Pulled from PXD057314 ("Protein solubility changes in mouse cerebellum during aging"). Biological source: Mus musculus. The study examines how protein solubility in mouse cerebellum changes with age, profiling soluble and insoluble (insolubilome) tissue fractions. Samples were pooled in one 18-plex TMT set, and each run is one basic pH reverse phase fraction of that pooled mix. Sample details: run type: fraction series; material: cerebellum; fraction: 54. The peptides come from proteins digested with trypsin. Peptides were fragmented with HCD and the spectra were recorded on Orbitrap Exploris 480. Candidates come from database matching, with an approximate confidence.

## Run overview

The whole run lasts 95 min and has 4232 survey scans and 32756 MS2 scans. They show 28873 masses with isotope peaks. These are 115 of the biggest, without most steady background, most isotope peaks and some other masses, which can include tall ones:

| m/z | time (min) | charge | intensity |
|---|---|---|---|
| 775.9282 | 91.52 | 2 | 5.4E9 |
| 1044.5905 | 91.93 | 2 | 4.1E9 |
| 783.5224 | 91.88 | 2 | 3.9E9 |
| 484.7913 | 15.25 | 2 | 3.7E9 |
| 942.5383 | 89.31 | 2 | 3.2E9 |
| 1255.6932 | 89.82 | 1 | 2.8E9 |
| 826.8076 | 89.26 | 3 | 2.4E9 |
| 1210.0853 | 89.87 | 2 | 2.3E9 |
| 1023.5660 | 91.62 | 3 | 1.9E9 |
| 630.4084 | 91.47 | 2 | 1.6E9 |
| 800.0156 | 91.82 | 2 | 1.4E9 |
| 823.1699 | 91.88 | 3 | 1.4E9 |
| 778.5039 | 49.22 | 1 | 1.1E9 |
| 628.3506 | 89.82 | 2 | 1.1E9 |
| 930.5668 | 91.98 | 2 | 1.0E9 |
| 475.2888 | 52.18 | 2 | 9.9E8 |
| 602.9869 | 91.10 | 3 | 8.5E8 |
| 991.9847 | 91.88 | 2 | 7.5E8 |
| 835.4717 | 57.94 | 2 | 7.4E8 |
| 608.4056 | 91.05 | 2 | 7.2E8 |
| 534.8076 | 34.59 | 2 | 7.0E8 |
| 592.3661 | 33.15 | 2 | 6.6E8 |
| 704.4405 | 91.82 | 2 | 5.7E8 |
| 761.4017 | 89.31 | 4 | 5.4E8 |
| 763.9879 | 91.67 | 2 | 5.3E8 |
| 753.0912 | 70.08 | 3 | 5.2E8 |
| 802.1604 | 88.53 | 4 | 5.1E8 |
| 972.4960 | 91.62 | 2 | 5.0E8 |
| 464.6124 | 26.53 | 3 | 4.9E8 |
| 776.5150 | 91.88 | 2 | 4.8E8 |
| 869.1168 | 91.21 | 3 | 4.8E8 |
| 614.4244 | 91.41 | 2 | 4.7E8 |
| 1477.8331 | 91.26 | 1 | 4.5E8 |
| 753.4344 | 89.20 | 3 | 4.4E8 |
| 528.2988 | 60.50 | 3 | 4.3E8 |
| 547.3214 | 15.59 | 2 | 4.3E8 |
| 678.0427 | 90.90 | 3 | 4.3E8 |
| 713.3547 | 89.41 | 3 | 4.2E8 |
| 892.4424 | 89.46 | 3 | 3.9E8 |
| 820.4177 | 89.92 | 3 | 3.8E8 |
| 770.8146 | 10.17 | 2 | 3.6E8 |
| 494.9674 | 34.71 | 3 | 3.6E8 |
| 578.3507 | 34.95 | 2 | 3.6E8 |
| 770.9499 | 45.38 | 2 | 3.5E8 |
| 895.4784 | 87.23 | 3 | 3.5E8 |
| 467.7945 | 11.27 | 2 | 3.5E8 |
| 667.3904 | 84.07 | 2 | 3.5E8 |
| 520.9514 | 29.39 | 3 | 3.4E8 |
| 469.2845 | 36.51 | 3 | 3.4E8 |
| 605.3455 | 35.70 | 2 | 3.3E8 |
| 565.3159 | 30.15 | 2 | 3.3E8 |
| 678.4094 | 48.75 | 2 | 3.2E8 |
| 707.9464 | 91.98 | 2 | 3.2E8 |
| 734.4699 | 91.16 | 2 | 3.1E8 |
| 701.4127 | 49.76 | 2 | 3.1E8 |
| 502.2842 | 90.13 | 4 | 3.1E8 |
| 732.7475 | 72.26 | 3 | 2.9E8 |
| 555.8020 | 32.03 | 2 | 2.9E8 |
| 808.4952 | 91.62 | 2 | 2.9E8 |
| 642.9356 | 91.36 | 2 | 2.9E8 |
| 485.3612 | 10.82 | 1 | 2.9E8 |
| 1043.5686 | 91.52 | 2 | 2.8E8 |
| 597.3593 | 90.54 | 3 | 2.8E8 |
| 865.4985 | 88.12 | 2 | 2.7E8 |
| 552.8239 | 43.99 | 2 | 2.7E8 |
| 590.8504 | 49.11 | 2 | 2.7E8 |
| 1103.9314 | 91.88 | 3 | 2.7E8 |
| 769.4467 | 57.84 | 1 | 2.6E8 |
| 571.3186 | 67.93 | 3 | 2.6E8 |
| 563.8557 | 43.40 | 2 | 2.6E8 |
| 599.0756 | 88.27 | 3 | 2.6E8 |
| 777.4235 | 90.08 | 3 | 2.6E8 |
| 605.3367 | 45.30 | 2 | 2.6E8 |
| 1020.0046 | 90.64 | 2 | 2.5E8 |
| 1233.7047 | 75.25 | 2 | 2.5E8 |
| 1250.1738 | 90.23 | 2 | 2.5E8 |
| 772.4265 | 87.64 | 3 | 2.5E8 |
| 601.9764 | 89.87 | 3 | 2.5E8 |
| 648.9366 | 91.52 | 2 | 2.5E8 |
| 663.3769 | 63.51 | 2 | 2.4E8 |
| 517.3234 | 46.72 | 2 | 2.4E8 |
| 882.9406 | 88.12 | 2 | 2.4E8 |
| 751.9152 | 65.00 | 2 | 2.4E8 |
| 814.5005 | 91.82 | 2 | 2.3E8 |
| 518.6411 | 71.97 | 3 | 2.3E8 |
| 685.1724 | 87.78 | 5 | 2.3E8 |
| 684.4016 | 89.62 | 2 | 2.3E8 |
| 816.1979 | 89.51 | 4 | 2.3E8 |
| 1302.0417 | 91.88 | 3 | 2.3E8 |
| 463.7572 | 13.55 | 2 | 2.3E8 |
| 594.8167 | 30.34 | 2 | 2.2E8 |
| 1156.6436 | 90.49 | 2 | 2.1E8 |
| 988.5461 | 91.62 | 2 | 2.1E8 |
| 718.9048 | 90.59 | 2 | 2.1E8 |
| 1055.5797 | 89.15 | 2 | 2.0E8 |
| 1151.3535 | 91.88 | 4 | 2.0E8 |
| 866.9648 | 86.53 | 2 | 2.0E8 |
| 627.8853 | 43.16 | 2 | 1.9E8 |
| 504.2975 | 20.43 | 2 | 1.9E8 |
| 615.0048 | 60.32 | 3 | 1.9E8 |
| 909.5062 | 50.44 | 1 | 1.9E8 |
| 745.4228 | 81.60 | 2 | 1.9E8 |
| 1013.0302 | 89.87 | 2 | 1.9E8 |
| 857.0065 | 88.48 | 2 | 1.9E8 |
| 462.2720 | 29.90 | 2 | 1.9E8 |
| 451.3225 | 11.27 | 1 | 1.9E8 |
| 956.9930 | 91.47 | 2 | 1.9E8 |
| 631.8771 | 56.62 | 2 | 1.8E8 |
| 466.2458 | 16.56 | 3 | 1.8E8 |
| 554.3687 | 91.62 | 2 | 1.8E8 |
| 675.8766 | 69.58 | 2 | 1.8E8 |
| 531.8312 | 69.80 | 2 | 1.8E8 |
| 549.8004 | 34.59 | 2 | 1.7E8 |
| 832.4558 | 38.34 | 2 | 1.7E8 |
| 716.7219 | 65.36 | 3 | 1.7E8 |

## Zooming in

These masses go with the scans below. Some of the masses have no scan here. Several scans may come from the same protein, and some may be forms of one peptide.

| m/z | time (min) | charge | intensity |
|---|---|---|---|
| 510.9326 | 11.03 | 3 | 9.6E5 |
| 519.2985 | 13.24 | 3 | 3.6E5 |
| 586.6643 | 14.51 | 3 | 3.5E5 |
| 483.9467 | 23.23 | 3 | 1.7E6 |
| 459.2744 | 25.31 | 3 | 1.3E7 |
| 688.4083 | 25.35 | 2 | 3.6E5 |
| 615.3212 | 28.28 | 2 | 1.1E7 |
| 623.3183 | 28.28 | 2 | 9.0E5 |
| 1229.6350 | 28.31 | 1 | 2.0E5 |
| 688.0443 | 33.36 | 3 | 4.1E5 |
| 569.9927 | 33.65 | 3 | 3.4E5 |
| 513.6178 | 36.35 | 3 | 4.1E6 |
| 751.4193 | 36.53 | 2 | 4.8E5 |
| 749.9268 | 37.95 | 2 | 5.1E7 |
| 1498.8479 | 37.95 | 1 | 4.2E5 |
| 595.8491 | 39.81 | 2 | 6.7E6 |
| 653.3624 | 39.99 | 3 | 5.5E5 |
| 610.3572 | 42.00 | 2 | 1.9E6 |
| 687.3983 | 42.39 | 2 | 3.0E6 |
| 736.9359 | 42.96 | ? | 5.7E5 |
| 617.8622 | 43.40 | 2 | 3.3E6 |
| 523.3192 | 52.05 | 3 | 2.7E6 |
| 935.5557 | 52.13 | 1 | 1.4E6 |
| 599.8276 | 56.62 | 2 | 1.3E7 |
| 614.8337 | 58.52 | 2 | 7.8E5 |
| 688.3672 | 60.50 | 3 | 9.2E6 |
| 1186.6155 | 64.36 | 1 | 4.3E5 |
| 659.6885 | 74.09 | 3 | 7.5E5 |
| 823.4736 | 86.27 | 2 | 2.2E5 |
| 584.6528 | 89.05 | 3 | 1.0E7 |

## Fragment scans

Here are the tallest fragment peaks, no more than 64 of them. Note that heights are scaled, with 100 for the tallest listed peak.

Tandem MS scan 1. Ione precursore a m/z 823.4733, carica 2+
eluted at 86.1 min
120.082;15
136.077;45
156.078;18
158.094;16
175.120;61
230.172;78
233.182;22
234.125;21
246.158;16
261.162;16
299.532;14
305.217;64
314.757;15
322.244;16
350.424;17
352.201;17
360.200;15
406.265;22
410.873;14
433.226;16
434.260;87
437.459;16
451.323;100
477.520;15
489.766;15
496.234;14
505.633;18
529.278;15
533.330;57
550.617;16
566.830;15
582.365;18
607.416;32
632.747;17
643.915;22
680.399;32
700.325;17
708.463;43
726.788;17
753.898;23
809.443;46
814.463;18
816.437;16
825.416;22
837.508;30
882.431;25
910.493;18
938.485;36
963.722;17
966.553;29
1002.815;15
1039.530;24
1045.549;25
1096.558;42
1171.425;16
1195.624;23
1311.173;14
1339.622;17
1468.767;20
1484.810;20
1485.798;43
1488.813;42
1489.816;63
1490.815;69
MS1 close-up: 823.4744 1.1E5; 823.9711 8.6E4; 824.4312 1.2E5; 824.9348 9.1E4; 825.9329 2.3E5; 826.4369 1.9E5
ID: (tmtpro)-EVFEETGVK(tmtpro) 99%
Peak identities: y1 (451.323); b1 (434.260); cleaved tag (305.217); b2 (533.330); b4 (809.443); y4 (708.463); b7 (1096.558); b5 (938.485); y3 (607.416); b3 (680.399); y5 (837.508); y6 (966.553); b6 (1039.530); b8 (1195.624); a1 (406.265); precursor-H2O 2+ (814.463); a5 (910.493); immonium F (120.082)

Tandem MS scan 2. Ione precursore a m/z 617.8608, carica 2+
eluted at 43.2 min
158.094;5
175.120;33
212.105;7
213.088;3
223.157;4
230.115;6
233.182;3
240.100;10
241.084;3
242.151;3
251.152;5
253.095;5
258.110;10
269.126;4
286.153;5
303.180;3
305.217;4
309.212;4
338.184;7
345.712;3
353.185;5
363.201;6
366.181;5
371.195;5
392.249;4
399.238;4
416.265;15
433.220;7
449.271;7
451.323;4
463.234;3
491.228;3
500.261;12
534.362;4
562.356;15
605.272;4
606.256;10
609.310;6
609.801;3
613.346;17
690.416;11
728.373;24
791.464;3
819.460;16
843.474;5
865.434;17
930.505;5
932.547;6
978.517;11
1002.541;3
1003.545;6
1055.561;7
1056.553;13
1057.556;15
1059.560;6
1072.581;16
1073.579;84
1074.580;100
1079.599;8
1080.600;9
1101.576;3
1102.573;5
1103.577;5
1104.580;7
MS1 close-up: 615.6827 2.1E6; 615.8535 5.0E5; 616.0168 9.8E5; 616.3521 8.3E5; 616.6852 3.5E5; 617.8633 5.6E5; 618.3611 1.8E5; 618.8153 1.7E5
ID: (tmtpro)-SGIQELQR 99%
Peak identities: y1 (175.120); b5 (819.460); y3 (416.265); b3 (562.356); b4 (690.416); b2 (449.271); b6 (932.547); y2-NH3 (286.153); y7 (843.474); internal-IQE (371.195); internal-IQE-H2O (353.185); y1-NH3 (158.094); a3 (534.362); cleaved tag (305.217); b1 (392.249); y3-NH3 (399.238); y2 (303.180); a5 (791.464)

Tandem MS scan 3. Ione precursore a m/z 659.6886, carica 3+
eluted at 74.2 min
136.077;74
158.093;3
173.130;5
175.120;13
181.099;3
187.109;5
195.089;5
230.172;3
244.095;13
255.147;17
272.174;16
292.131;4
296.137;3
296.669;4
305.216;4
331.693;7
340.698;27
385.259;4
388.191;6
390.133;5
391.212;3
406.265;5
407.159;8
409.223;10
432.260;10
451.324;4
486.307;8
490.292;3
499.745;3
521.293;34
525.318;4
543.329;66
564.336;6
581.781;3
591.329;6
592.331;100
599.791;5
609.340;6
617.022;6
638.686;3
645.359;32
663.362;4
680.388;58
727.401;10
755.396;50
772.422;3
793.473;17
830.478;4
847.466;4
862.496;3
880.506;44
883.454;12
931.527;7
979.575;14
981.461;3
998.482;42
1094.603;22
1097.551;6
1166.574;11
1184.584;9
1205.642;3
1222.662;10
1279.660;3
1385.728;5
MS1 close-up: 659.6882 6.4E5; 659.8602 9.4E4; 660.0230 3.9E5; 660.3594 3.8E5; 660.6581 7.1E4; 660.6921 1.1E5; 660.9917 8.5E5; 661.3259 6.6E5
ID: (tmtpro)-TDAYQDVSIHGTLPR 99%
Peak identities: b3 (592.331); immonium Y (136.077); y5 (543.329); y6 (680.388); b4 (755.396); y8 (880.506); b6 (998.482); b2 (521.293); y6 2+ (340.698); y10 (1094.603); y2-NH3 (255.147); y7 (793.473); y2 (272.174); y9 (979.575); y1 (175.120); internal-QD (244.095); b5 (883.454); b8-H2O (1166.574); a4 (727.401); y11 (1222.662); internal-IHGT (409.223); b8 (1184.584); internal-YQD (407.159); y4 (486.307); y6-H2O 2+ (331.693); a3 (564.336); b7 (1097.551); internal-HG (195.089); y12 (1385.728); b1 (406.265); internal-VS (187.109); y6-NH3 (663.362); y3 (385.259); cleaved tag (305.216); internal-YQ (292.131); y5-H2O (525.318); y8-H2O (862.496); y11-NH3 (1205.642); internal-HGT (296.137); y1-NH3 (158.093); b9-H2O (1279.660); b6-NH3 (981.461); y9 2+ (490.292)

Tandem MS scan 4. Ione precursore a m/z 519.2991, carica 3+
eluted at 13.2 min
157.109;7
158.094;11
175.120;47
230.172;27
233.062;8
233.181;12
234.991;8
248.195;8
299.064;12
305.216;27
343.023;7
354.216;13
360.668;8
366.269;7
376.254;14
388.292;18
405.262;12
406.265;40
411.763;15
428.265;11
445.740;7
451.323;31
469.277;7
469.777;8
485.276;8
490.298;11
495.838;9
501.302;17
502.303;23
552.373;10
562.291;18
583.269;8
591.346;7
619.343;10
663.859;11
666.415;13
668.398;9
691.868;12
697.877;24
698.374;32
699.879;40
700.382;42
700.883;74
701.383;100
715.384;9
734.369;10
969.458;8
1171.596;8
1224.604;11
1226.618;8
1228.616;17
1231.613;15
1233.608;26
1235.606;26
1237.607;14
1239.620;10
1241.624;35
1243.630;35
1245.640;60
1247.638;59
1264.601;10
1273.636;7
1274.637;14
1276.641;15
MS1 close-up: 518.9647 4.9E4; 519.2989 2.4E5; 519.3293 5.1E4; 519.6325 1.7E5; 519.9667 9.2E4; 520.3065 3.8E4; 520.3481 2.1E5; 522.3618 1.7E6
ID: (tmtpro)-ANEDRNTK(tmtpro) 90%
Peak identities: y1 (451.323); cleaved tag (305.216); y4 2+ (411.763); b1 (376.254); y3 (666.415); b2 (490.298); y2 (552.373); b3 (619.343); b4 (734.369); a3 (591.346); y5 2+ (469.277); b5 2+ (445.740)

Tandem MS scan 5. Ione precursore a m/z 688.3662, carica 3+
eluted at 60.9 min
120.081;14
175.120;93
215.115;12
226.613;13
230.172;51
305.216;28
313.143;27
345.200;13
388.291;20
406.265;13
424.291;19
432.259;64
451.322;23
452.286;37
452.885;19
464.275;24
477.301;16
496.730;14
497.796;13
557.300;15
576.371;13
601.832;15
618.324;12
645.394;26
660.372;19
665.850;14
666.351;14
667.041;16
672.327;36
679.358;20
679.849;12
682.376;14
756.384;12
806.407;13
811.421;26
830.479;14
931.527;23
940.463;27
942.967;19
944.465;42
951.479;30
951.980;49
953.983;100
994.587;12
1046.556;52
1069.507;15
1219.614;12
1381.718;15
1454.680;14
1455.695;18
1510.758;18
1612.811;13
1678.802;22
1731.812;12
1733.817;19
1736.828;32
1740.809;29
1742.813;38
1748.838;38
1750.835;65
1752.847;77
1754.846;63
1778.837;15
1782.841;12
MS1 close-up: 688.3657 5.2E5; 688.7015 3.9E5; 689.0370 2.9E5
ID: (tmtpro)-FTEEEEQQMK(tmtpro)R 99%
Peak identities: y1 (175.120); b1 (452.286); cleaved tag (305.216); b5 (940.463); b4 (811.421); a1 (424.291); y9 (1510.758); y8 (1381.718); b6 (1069.507); immonium F (120.081); b3 (682.376); y10 2+ (806.407); y5 2+ (497.796); y5 (994.587); y7-NH3 2+ (618.324)

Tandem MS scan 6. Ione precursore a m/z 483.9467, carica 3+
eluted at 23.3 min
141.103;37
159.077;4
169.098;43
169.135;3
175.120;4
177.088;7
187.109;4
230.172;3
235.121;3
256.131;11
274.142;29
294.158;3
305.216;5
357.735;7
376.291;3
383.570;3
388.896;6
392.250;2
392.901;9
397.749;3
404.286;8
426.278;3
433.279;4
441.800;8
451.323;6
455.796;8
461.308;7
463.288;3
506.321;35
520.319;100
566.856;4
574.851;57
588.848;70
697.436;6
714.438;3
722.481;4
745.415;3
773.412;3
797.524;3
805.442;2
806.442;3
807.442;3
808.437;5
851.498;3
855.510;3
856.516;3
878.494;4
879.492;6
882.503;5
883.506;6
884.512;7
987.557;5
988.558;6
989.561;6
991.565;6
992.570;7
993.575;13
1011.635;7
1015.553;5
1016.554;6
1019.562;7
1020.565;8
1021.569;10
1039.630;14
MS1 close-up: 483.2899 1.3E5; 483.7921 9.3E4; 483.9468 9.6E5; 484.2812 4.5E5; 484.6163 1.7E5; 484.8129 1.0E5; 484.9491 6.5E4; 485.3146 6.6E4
ID: (tmtpro)-VGPRPVEHPAS 99%
Peak identities: b7 2+ (520.319); b8 2+ (588.848); internal-PA (169.098); internal-PA-CO (141.103); y3 (274.142); b7 (1039.630); y3-H2O (256.131); b1 (404.286); b6 2+ (455.796); b2 (461.308); b4 2+ (357.735); y2 (177.088); a7 (1011.635); b4-NH3 (697.436); cleaved tag (305.216); y2-H2O (159.077); b5-NH3 2+ (397.749); internal-HP (235.121); a1 (376.291)

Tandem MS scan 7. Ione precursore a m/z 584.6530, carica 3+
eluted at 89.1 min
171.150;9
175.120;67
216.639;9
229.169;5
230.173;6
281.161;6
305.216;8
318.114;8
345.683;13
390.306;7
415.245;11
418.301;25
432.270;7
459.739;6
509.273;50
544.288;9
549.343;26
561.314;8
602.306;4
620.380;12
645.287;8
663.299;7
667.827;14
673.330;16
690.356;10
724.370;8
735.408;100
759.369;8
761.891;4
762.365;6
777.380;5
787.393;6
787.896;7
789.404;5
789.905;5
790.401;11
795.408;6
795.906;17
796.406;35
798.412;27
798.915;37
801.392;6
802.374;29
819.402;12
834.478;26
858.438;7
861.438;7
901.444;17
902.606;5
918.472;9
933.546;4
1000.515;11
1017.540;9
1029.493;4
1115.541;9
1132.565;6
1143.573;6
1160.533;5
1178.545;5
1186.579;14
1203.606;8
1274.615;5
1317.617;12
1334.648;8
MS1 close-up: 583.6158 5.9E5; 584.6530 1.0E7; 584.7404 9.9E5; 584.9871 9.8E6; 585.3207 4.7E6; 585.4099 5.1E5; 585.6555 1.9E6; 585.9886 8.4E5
ID: (tmtpro)-LMADVVEEETRR 99%
Peak identities: b4 (735.408); y1 (175.120); y8 2+ (509.273); y6-NH3 (802.374); b2 (549.343); b5 (834.478); b1 (418.301); y7-NH3 (901.444); y5-NH3 (673.330); y10-NH3 (1186.579); y11 2+ (667.827); y5 2+ (345.683); b3 (620.380); y11-NH3 (1317.617); y6 (819.402); y3-NH3 (415.245); y8-NH3 (1000.515); y5 (690.356); y8 (1017.540); y7 (918.472); y9-NH3 (1115.541); y4-NH3 (544.288); y3 2+ (216.639); y11 (1334.648); y10 (1203.606); y4 (561.314); internal-MAD (318.114); cleaved tag (305.216); y3 (432.270); a1 (390.306); y9 (1132.565); y7 2+ (459.739); y6-H2O (801.392); y4 2+ (281.161); y10 2+ (602.306); b6 (933.546)

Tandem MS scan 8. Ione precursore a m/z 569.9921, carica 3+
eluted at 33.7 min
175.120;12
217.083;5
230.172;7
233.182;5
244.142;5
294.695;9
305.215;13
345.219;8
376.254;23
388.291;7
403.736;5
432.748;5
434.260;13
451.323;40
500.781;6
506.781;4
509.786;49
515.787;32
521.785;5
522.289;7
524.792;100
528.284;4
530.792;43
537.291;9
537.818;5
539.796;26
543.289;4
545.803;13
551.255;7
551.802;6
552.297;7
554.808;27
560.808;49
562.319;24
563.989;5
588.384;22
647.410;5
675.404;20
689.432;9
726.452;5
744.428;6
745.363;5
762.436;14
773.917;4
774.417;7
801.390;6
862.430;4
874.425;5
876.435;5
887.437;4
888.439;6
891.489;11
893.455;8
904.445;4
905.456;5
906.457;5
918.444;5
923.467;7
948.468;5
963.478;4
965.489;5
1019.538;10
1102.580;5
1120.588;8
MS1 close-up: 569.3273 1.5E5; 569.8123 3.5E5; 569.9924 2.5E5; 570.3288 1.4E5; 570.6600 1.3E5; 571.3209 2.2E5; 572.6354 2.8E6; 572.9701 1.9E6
ID: (tmtpro)-EQLSEQTHK(tmtpro) 99%
Peak identities: y1 (451.323); b2 (562.319); y2 (588.384); b3 (675.404); b4 (762.436); cleaved tag (305.215); b1 (434.260); b5 (891.489); b6 (1019.538); y2 2+ (294.695); y3 (689.432); y3 2+ (345.219); b7 (1120.588); b4-H2O (744.428); a3 (647.410); precursor-H2O 3+ (563.989); b7-H2O (1102.580)

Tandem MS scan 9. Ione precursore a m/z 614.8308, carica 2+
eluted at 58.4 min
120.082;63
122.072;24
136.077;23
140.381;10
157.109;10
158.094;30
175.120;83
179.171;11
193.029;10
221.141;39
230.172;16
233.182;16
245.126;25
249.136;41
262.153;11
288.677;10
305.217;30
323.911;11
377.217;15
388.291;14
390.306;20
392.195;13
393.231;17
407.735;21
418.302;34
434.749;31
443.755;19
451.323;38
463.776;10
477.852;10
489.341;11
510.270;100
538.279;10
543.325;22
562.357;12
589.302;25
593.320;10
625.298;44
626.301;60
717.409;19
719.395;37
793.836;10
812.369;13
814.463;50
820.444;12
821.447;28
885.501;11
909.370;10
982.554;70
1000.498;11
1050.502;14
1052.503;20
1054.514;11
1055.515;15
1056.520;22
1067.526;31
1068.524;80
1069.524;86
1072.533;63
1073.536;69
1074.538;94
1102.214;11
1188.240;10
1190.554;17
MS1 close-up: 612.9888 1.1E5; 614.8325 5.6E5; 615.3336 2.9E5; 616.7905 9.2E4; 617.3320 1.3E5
ID: (tmtpro)-IADDTFSR 99%
Peak identities: y4 (510.270); y1 (175.120); immonium F (120.082); y5 (625.298); b4 (719.395); b1 (418.302); y1-NH3 (158.094); cleaved tag (305.217); y2-NH3 (245.126); a1 (390.306); y3-NH3 (392.195); b5 (820.444); b2 (489.341); y2 (262.153); y1-H2O (157.109)

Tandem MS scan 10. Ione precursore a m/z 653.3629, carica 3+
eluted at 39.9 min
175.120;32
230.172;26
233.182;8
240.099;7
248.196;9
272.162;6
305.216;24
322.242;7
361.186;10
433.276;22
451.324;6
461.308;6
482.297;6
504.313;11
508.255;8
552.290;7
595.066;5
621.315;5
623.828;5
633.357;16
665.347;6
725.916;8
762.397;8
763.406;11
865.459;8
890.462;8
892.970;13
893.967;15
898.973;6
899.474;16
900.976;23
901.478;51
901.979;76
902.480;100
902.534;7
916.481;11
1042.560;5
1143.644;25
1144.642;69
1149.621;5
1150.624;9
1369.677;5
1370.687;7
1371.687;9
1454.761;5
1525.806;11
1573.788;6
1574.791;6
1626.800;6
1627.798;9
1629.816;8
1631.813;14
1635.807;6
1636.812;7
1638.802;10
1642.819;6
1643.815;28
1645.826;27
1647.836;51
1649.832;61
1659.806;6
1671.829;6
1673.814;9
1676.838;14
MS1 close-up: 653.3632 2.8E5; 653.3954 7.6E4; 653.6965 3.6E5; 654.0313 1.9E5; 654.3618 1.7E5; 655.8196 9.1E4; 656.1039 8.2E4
ID: (tmtpro)-QAEEQQK(tmtpro)FGER 90%
Peak identities: y1 (175.120); cleaved tag (305.216); b1 (433.276); b3 (633.357); y10 (1525.806); y10 2+ (763.406); b2 (504.313); y3 (361.186); b5 (890.462); b4 (762.397); b7 2+ (725.916); y4 (508.255); y9 (1454.761)

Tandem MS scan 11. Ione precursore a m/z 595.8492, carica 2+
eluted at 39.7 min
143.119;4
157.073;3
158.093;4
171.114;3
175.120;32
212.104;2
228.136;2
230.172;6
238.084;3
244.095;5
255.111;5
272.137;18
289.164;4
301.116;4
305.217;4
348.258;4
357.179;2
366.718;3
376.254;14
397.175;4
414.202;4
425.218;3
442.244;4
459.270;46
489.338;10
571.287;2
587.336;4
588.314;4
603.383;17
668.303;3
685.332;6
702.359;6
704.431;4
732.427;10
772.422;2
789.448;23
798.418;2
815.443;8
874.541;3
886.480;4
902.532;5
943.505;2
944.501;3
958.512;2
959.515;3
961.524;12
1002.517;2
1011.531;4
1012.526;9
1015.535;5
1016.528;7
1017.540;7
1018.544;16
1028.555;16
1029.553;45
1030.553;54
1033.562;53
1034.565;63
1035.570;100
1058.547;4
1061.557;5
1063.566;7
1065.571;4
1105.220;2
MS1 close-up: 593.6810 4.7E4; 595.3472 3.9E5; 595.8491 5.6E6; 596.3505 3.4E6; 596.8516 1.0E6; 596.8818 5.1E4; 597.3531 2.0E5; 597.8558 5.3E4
ID: (tmtpro)-ALNEGINR 99%
Peak identities: y4 (459.270); y1 (175.120); b5 (789.448); y2-NH3 (272.137); b3 (603.383); b1 (376.254); b2 (489.338); b4 (732.427); y7 (815.443); y6-NH3 (685.332); y6 (702.359); b6 (902.532); cleaved tag (305.217); y2 (289.164); internal-LNEG (414.202); a1 (348.258); internal-NEG (301.116); y4-NH3 (442.244); precursor-NH3 2+ (587.336); y1-NH3 (158.093); y5 (588.314); a4 (704.431); a6 (874.541); b5-NH3 (772.422); internal-LNE (357.179); y5-NH3 (571.287); y7-NH3 (798.418)

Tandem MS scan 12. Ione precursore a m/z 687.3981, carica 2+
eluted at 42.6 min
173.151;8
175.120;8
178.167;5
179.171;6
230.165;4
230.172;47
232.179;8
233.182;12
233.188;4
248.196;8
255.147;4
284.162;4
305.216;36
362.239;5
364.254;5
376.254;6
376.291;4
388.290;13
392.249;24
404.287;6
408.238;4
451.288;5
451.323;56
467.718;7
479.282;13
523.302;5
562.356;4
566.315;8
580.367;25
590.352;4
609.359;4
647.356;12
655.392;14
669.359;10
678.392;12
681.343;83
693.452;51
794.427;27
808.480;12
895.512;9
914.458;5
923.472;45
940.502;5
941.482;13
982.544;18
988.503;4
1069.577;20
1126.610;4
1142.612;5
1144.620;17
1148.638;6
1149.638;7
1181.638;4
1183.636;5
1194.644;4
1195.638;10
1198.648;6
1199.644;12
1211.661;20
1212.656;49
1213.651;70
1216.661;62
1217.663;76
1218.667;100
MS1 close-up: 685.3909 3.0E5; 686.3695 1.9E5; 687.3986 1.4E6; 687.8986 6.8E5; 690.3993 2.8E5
ID: (tmtpro)-SSSDLEK(tmtpro) 99%
Peak identities: b4 (681.343); y1 (451.323); y3 (693.452); b6 (923.472); cleaved tag (305.216); b5 (794.427); y2 (580.367); b1 (392.249); y6 (982.544); b2 (479.282); y4 (808.480); precursor-H2O 2+ (678.392); y5 (895.512); b3 (566.315); a1 (364.254); a2 (451.288); y2-H2O (562.356)

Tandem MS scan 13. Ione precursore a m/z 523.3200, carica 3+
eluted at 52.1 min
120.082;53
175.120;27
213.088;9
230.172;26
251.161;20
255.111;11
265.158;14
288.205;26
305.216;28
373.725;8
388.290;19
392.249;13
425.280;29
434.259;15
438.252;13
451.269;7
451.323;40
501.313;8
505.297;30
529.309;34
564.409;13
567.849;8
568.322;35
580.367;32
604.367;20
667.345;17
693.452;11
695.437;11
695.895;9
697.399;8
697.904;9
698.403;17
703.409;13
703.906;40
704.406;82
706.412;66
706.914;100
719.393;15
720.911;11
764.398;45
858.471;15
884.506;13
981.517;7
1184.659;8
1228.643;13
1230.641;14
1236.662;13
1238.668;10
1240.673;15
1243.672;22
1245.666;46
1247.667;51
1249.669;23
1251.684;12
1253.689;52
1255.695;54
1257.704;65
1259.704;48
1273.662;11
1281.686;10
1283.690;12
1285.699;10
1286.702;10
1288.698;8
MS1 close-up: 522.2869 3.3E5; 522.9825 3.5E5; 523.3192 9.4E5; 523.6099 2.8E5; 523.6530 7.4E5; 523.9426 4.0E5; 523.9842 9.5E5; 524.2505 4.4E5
ID: (tmtpro)-EAVDRLEK(tmtpro) 90%
Peak identities: y1 (451.323); y2 (580.367); b2 (505.297); y4 2+ (425.280); cleaved tag (305.216); b3 (604.367); b5-NH3 (858.471); b4 (719.393); b1 (434.259); b5 2+ (438.252); y3 (693.452); y7 2+ (567.849)

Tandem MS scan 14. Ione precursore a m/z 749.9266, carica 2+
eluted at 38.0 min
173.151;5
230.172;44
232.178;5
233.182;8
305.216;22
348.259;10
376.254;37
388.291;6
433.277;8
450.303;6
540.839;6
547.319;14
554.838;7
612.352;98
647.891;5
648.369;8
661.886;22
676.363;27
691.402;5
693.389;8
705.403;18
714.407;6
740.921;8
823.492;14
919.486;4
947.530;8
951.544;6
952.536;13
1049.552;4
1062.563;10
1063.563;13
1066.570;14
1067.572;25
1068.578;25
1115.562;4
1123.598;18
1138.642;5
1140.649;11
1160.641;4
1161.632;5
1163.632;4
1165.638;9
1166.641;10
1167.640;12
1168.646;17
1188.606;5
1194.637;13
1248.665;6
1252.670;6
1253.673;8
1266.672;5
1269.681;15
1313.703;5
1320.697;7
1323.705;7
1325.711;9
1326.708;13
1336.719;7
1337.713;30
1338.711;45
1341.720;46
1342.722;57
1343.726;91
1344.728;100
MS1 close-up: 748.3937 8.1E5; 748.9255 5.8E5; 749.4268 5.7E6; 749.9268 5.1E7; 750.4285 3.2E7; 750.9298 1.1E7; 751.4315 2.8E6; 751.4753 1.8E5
ID: (tmtpro)-AGNEK(tmtpro)DVSA 99%
Peak identities: b6 2+ (612.352); b1 (376.254); b4 (676.363); b7 2+ (661.886); cleaved tag (305.216); y8 (1123.598); b8 2+ (705.403); y5 (823.492); b3 (547.319); y7 (1066.570); y6 (952.536); a1 (348.259); b2 (433.277); precursor-H2O 2+ (740.921); a4 (648.369); b5 2+ (554.838); y7-NH3 (1049.552)

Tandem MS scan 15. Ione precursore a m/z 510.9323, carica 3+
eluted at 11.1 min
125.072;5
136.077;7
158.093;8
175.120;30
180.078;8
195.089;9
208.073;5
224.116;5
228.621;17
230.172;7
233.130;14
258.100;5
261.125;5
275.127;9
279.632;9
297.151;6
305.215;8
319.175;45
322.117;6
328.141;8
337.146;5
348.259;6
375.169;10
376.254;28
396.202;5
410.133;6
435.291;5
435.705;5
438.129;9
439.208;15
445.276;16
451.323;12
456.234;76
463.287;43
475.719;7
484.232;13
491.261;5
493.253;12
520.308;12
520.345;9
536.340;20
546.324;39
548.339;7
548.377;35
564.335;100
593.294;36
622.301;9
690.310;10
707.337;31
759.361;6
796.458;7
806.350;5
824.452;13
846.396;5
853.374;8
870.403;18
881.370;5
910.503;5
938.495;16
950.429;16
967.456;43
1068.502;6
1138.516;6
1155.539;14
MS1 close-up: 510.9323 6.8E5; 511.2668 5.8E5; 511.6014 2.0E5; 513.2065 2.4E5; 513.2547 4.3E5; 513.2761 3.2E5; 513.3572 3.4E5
ID: (tmtpro)-ASTPYNHHGSR 99%
Peak identities: b3 (564.335); y4 (456.234); y3 (319.175); y8 (967.456); b2 (463.287); b3-H2O (546.324); y5 (593.294); y6 (707.337); y1 (175.120); b1 (376.254); a3 (536.340); y7 (870.403); y4 2+ (228.621); y8-NH3 (950.429); b6 (938.495); b2-H2O (445.276); y4-NH3 (439.208); y10 (1155.539); internal-PY-CO (233.130); b5 (824.452); y8 2+ (484.232); y6-NH3 (690.310); internal-PYN (375.169); internal-HG (195.089); internal-HH (275.127); cleaved tag (305.215); y1-NH3 (158.093); y7-NH3 (853.374); y8-NH3 2+ (475.719); a5 (796.458); immonium Y (136.077); y5 2+ (297.151); y10-NH3 (1138.516); a1 (348.259); y9 (1068.502); a6 (910.503); y7 2+ (435.705); internal-PY (261.125); a2 (435.291)

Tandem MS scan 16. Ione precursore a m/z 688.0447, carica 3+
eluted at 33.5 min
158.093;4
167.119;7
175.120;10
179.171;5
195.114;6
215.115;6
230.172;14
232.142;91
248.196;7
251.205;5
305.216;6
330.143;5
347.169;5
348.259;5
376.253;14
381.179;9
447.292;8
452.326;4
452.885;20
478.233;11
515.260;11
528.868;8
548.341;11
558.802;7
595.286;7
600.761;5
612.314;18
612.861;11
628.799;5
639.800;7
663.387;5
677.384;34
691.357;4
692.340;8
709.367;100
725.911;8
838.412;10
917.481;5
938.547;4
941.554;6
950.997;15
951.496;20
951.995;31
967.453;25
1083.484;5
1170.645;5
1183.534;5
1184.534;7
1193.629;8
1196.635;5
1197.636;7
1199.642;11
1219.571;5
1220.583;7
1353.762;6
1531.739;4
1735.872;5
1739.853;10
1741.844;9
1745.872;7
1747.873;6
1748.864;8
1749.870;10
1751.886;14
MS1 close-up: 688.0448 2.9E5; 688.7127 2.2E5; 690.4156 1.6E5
ID: (tmtpro)-AAK(tmtpro)TDEEPPPADGR 99%
Peak identities: y7 (709.367); y2 (232.142); b7 2+ (677.384); y9 (967.453); y6 (612.314); b1 (376.253); y5 (515.260); b5 2+ (548.341); b6 2+ (612.861); internal-PPPAD (478.233); y1 (175.120); y8 (838.412); internal-PPAD (381.179); b8 2+ (725.911); y7-NH3 (692.340); b2 (447.292); internal-PP-CO (167.119); y6-NH3 (595.286); y11 isotope (1184.534); cleaved tag (305.216); y2-NH3 (215.115); internal-PP (195.114); b7 (1353.762); a1 (348.259); y3 (347.169); y3-NH3 (330.143); y11 (1183.534); y1-NH3 (158.093); y7-H2O (691.357)

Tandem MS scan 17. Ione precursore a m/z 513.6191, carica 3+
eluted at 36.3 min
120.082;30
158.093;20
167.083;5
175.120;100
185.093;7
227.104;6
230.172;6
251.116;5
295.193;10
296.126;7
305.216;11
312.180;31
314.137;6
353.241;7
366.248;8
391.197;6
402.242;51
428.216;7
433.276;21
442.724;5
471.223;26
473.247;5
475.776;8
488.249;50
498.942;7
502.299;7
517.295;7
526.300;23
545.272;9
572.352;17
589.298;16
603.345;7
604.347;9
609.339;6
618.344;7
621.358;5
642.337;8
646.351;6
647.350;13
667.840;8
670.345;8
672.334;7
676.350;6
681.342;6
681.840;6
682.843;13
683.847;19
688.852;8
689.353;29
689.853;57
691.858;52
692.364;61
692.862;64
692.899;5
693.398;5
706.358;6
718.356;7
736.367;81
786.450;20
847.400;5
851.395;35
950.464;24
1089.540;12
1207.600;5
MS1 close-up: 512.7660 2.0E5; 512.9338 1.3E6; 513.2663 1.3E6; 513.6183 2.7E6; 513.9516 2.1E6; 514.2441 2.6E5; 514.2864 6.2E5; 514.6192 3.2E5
ID: (tmtpro)-QRVDFTPSER 99%
Peak identities: y1 (175.120); y6 (736.367); b4 2+ (402.242); y4 (488.249); y7 (851.395); immonium F (120.082); y4-NH3 (471.223); y8 (950.464); b6 2+ (526.300); b1 (433.276); y1-NH3 (158.093); b4-NH3 (786.450); b2-NH3 (572.352); y5 (589.298); y9-NH3 (1089.540); cleaved tag (305.216); b2 2+ (295.193); y9-NH3 2+ (545.272); b5 2+ (475.776); internal-PSE-H2O (296.126); y6-H2O (718.356); internal-PS (185.093); b6-H2O 2+ (517.295); b8 2+ (618.344); y3 (391.197); b8-H2O 2+ (609.339); internal-PSE (314.137); internal-PS-H2O (167.083)

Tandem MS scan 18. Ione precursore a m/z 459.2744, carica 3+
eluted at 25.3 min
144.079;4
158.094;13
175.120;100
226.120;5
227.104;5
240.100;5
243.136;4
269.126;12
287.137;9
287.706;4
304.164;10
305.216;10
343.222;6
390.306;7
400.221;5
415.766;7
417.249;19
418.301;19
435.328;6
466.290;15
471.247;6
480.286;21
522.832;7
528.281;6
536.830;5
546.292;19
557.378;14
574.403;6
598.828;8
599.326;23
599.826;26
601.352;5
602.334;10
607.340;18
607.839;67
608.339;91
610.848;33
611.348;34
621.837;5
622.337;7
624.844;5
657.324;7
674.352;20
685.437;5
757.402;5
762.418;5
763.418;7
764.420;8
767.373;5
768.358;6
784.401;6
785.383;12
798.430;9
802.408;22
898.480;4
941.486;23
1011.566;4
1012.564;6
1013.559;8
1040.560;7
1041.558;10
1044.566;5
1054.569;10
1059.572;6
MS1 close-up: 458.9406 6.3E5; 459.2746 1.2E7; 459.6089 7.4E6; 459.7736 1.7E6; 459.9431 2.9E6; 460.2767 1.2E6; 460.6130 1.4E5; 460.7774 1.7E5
ID: (tmtpro)-LRQQEIER 99%
Peak identities: y1 (175.120); y7-NH3 (941.486); y6 (802.408); b5 2+ (480.286); y5 (674.352); y3 (417.249); y4 (546.292); b1 (418.301); b2-NH3 (557.378); y1-NH3 (158.094); y6-NH3 (785.383); cleaved tag (305.216); y2 (304.164); y2-NH3 (287.137); a1 (390.306); y5-NH3 (657.324); b4 2+ (415.766); y7-NH3 2+ (471.247); y4-H2O (528.281); b3-NH3 2+ (343.222); y6-H2O (784.401); b2 (574.403); b7 2+ (601.352); y3-NH3 (400.221); b3-NH3 (685.437); b6 2+ (536.830); internal-EI (243.136); b2 2+ (287.706)

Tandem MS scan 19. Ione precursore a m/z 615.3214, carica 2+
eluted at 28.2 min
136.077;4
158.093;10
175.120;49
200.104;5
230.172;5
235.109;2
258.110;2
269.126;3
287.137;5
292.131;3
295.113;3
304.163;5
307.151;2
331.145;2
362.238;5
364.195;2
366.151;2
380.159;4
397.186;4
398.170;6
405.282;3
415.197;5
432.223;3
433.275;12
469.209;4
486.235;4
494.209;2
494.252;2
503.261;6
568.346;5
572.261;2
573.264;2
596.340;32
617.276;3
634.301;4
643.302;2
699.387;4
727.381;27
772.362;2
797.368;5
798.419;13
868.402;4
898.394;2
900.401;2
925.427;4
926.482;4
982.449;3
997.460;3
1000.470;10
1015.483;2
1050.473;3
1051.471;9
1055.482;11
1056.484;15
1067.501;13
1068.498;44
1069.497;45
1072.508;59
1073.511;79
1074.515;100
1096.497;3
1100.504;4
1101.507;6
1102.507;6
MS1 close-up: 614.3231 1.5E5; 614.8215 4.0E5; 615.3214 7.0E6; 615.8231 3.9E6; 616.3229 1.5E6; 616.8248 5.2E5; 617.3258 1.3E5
ID: (tmtpro)-GAYMAQER 99%
Peak identities: y1 (175.120); b3 (596.340); b4 (727.381); b5 (798.419); b2 (433.275); y1-NH3 (158.093); y4 (503.261); a3 (568.346); y2 (304.163); b1 (362.238); y2-NH3 (287.137); y6 (797.368); y3-NH3 (415.197); immonium Y (136.077); y7 (868.402); y5 (634.301); a4 (699.387); y4-NH3 (486.235); b6 (926.482); y3 (432.223); y5-NH3 (617.276); a2 (405.282); internal-MAQ (331.145); internal-YMAQ (494.209); internal-AYM (366.151)

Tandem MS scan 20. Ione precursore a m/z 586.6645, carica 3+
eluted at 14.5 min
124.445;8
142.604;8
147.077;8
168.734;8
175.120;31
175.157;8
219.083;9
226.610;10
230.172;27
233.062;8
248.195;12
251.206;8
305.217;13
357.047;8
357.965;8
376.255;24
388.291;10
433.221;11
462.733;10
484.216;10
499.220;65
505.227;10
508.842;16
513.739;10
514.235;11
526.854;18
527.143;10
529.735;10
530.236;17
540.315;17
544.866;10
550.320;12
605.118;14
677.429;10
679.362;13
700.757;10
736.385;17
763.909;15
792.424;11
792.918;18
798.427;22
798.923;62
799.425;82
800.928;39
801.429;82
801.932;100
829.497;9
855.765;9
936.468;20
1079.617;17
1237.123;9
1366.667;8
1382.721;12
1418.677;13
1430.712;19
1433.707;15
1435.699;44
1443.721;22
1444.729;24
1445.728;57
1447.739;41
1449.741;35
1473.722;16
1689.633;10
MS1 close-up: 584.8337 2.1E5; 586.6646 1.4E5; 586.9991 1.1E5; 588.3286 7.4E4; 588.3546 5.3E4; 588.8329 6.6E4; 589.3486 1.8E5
ID: (tmtpro)-ASSEGAEQSK(tmtpro)R 90%
Peak identities: y1 (175.120); b1 (376.255); b7 (936.468); y7 (1079.617); b5 (736.385); y7 2+ (540.315); cleaved tag (305.217); b4 (679.362); y10 (1382.721); b3 (550.320); y3-NH3 (677.429)

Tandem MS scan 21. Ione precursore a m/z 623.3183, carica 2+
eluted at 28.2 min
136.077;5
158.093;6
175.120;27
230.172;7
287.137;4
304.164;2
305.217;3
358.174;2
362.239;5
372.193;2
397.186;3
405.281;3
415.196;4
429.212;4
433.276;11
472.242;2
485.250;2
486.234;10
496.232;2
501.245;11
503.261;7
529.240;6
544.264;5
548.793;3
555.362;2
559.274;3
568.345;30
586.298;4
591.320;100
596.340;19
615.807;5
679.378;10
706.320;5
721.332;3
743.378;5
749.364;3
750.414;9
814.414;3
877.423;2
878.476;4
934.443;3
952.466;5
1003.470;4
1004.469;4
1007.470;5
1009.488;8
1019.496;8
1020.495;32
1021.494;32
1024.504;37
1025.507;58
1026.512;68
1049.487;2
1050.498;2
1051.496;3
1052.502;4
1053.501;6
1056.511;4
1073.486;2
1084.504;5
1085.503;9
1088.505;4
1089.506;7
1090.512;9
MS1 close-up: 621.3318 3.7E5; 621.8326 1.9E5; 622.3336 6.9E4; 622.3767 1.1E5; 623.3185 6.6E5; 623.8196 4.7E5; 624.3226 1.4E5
Compared with scan 19, the neutral mass is about 15.99 Da heavier. Shared peaks include scan 19's b1, b2, b3, y1, y2 and y4. Shifted by that mass: that scan's b4 to 743.378, b5 to 814.414.
ID: (tmtpro)-GAYM(ox)AQER 99%
Peak identities: precursor-CH4SO 2+ (591.320); a3 (568.345); y1 (175.120); b3 (596.340); b2 (433.276); y4-NH3 (486.234); b4-CH4SO (679.378); b5-CH4SO (750.414); y4 (503.261); y1-NH3 (158.093); b7-H2O (1053.501); b4 (743.378); immonium Y (136.077); b1 (362.239); y3-NH3 (415.196); y2-NH3 (287.137); b6-CH4SO (878.476); y5-CH4SO (586.298); cleaved tag (305.217); b5 (814.414); y6-CH4SO (749.364); a2 (405.281); y4-H2O (485.250); y2 (304.164)

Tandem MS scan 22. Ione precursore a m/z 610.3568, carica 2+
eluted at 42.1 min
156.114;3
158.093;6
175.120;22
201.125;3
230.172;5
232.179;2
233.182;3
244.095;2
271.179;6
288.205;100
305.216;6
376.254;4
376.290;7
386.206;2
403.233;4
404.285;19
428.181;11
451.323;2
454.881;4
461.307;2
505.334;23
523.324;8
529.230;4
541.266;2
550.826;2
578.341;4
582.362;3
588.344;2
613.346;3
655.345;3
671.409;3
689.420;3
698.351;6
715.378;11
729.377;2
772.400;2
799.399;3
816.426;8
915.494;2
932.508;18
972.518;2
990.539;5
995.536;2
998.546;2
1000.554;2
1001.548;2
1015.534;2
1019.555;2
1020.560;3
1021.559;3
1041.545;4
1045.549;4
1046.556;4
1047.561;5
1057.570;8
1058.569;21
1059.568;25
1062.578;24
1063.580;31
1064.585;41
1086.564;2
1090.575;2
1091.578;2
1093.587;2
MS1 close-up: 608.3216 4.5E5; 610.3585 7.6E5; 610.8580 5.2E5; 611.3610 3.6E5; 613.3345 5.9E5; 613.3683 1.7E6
ID: (tmtpro)-VTPSQDLR 99%
Peak identities: y2 (288.205); b2 (505.334); y1 (175.120); b1 (404.285); b6 (932.508); y6 (715.378); internal-PSQD (428.181); y7 (816.426); a1 (376.290); y2-NH3 (271.179); y6-NH3 (698.351); cleaved tag (305.216); y1-NH3 (158.093); y3 (403.233); y7-NH3 (799.399); b4 (689.420); b4-H2O (671.409); internal-PSQDL (541.266); y3-NH3 (386.206); internal-QD (244.095)

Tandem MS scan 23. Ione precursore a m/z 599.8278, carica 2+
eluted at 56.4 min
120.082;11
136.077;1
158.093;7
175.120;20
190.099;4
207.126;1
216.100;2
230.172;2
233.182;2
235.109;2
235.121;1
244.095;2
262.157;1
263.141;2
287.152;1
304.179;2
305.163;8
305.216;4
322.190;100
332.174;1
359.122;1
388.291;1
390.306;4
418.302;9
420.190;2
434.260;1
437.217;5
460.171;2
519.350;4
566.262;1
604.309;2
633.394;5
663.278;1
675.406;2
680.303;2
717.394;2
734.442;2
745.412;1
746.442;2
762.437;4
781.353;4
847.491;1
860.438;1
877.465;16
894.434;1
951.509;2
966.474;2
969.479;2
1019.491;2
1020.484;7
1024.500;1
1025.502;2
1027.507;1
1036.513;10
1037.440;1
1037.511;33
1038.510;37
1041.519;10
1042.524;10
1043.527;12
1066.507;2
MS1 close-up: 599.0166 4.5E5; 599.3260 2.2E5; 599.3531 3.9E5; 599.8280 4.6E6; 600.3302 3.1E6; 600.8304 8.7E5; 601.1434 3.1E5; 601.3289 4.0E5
ID: (tmtpro)-LTNEDFR 99%
Peak identities: y2 (322.190); y1 (175.120); b5 (877.465); immonium F (120.082); b1 (418.302); y2-NH3 (305.163); y1-NH3 (158.093); y3 (437.217); b3 (633.394); y6 (781.353); a1 (390.306); b2 (519.350); b4 (762.437); cleaved tag (305.216); y3-NH3 (420.190); internal-TN (216.100); a4 (734.442); y5 (680.303); internal-TNED (460.171); internal-NE (244.095); y2-H2O (304.179); y5-NH3 (663.278); b5-NH3 (860.438); internal-NED (359.122); y4 (566.262); b4-NH3 (745.412)

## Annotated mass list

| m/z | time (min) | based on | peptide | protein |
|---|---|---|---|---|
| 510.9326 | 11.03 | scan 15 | (tmtpro)-ASTPYNHHGSR | Cpsf7 |
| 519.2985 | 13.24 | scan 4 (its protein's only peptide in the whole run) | (tmtpro)-ANEDRNTK(tmtpro) | Map9 (rests on one peptide) |
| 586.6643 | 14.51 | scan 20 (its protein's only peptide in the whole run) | (tmtpro)-ASSEGAEQSK(tmtpro)R | Bin2 (rests on one peptide) |
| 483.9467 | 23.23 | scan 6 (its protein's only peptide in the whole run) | (tmtpro)-VGPRPVEHPAS | Kptn (rests on one peptide) |
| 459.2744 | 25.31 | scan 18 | (tmtpro)-LRQQEIER | Ik |
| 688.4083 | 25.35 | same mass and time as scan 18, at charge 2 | (tmtpro)-LRQQEIER | Ik |
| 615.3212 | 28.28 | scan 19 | (tmtpro)-GAYMAQER | Prodh |
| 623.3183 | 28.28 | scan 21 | (tmtpro)-GAYM(ox)AQER | Prodh |
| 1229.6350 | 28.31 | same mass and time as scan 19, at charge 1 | (tmtpro)-GAYMAQER | Prodh |
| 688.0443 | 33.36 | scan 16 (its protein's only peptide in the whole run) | (tmtpro)-AAK(tmtpro)TDEEPPPADGR | Uncharacterized protein KIAA1143 homolog (Q8K039) (rests on one peptide) |
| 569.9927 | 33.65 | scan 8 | (tmtpro)-EQLSEQTHK(tmtpro) | Uaca |
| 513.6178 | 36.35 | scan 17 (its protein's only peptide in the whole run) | (tmtpro)-QRVDFTPSER | Vps18 (rests on one peptide) |
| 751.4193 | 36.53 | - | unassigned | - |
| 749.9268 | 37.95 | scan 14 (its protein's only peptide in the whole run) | (tmtpro)-AGNEK(tmtpro)DVSA | Cdc37 (rests on one peptide) |
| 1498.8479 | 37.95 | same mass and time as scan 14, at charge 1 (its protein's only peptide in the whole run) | (tmtpro)-AGNEK(tmtpro)DVSA | Cdc37 (rests on one peptide) |
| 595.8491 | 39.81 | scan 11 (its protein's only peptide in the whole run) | (tmtpro)-ALNEGINR | Plekho2 (rests on one peptide) |
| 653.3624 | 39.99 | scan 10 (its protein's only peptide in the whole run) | (tmtpro)-QAEEQQK(tmtpro)FGER | Ptpn23 (rests on one peptide) |
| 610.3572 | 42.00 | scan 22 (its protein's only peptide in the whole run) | (tmtpro)-VTPSQDLR | B3glct (rests on one peptide) |
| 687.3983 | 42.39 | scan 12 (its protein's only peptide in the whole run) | (tmtpro)-SSSDLEK(tmtpro) | Prag1 (rests on one peptide) |
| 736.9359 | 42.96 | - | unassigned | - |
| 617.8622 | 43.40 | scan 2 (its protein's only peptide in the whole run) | (tmtpro)-SGIQELQR | Mlf1 (rests on one peptide) |
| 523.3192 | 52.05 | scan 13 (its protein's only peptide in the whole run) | (tmtpro)-EAVDRLEK(tmtpro) | Gatc (rests on one peptide) |
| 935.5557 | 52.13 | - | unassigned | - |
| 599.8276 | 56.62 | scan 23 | (tmtpro)-LTNEDFR | Ik |
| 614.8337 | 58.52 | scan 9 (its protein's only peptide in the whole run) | (tmtpro)-IADDTFSR | Flrt1 (rests on one peptide) |
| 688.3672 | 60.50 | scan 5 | (tmtpro)-FTEEEEQQMK(tmtpro)R | Prodh |
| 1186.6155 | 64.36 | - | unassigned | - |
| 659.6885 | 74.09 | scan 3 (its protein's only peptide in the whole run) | (tmtpro)-TDAYQDVSIHGTLPR | Bcar3 (rests on one peptide) |
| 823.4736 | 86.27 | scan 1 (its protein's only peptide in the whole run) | (tmtpro)-EVFEETGVK(tmtpro) | Nudt6 (rests on one peptide) |
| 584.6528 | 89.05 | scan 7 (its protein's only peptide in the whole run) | (tmtpro)-LMADVVEEETRR | Dcp1a (rests on one peptide) |

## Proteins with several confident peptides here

- Scans 5, 19 and 21: 2 peptides of Proline dehydrogenase 1, mitochondrial (Prodh, Q9WU79). These scans cover residues 347-357 and 443-450 of its 599 residues.
- Scans 18 and 23: 2 peptides of Protein Red (Ik, Q9Z1M8). These scans cover residues 31-37 and 84-91 of its 557 residues.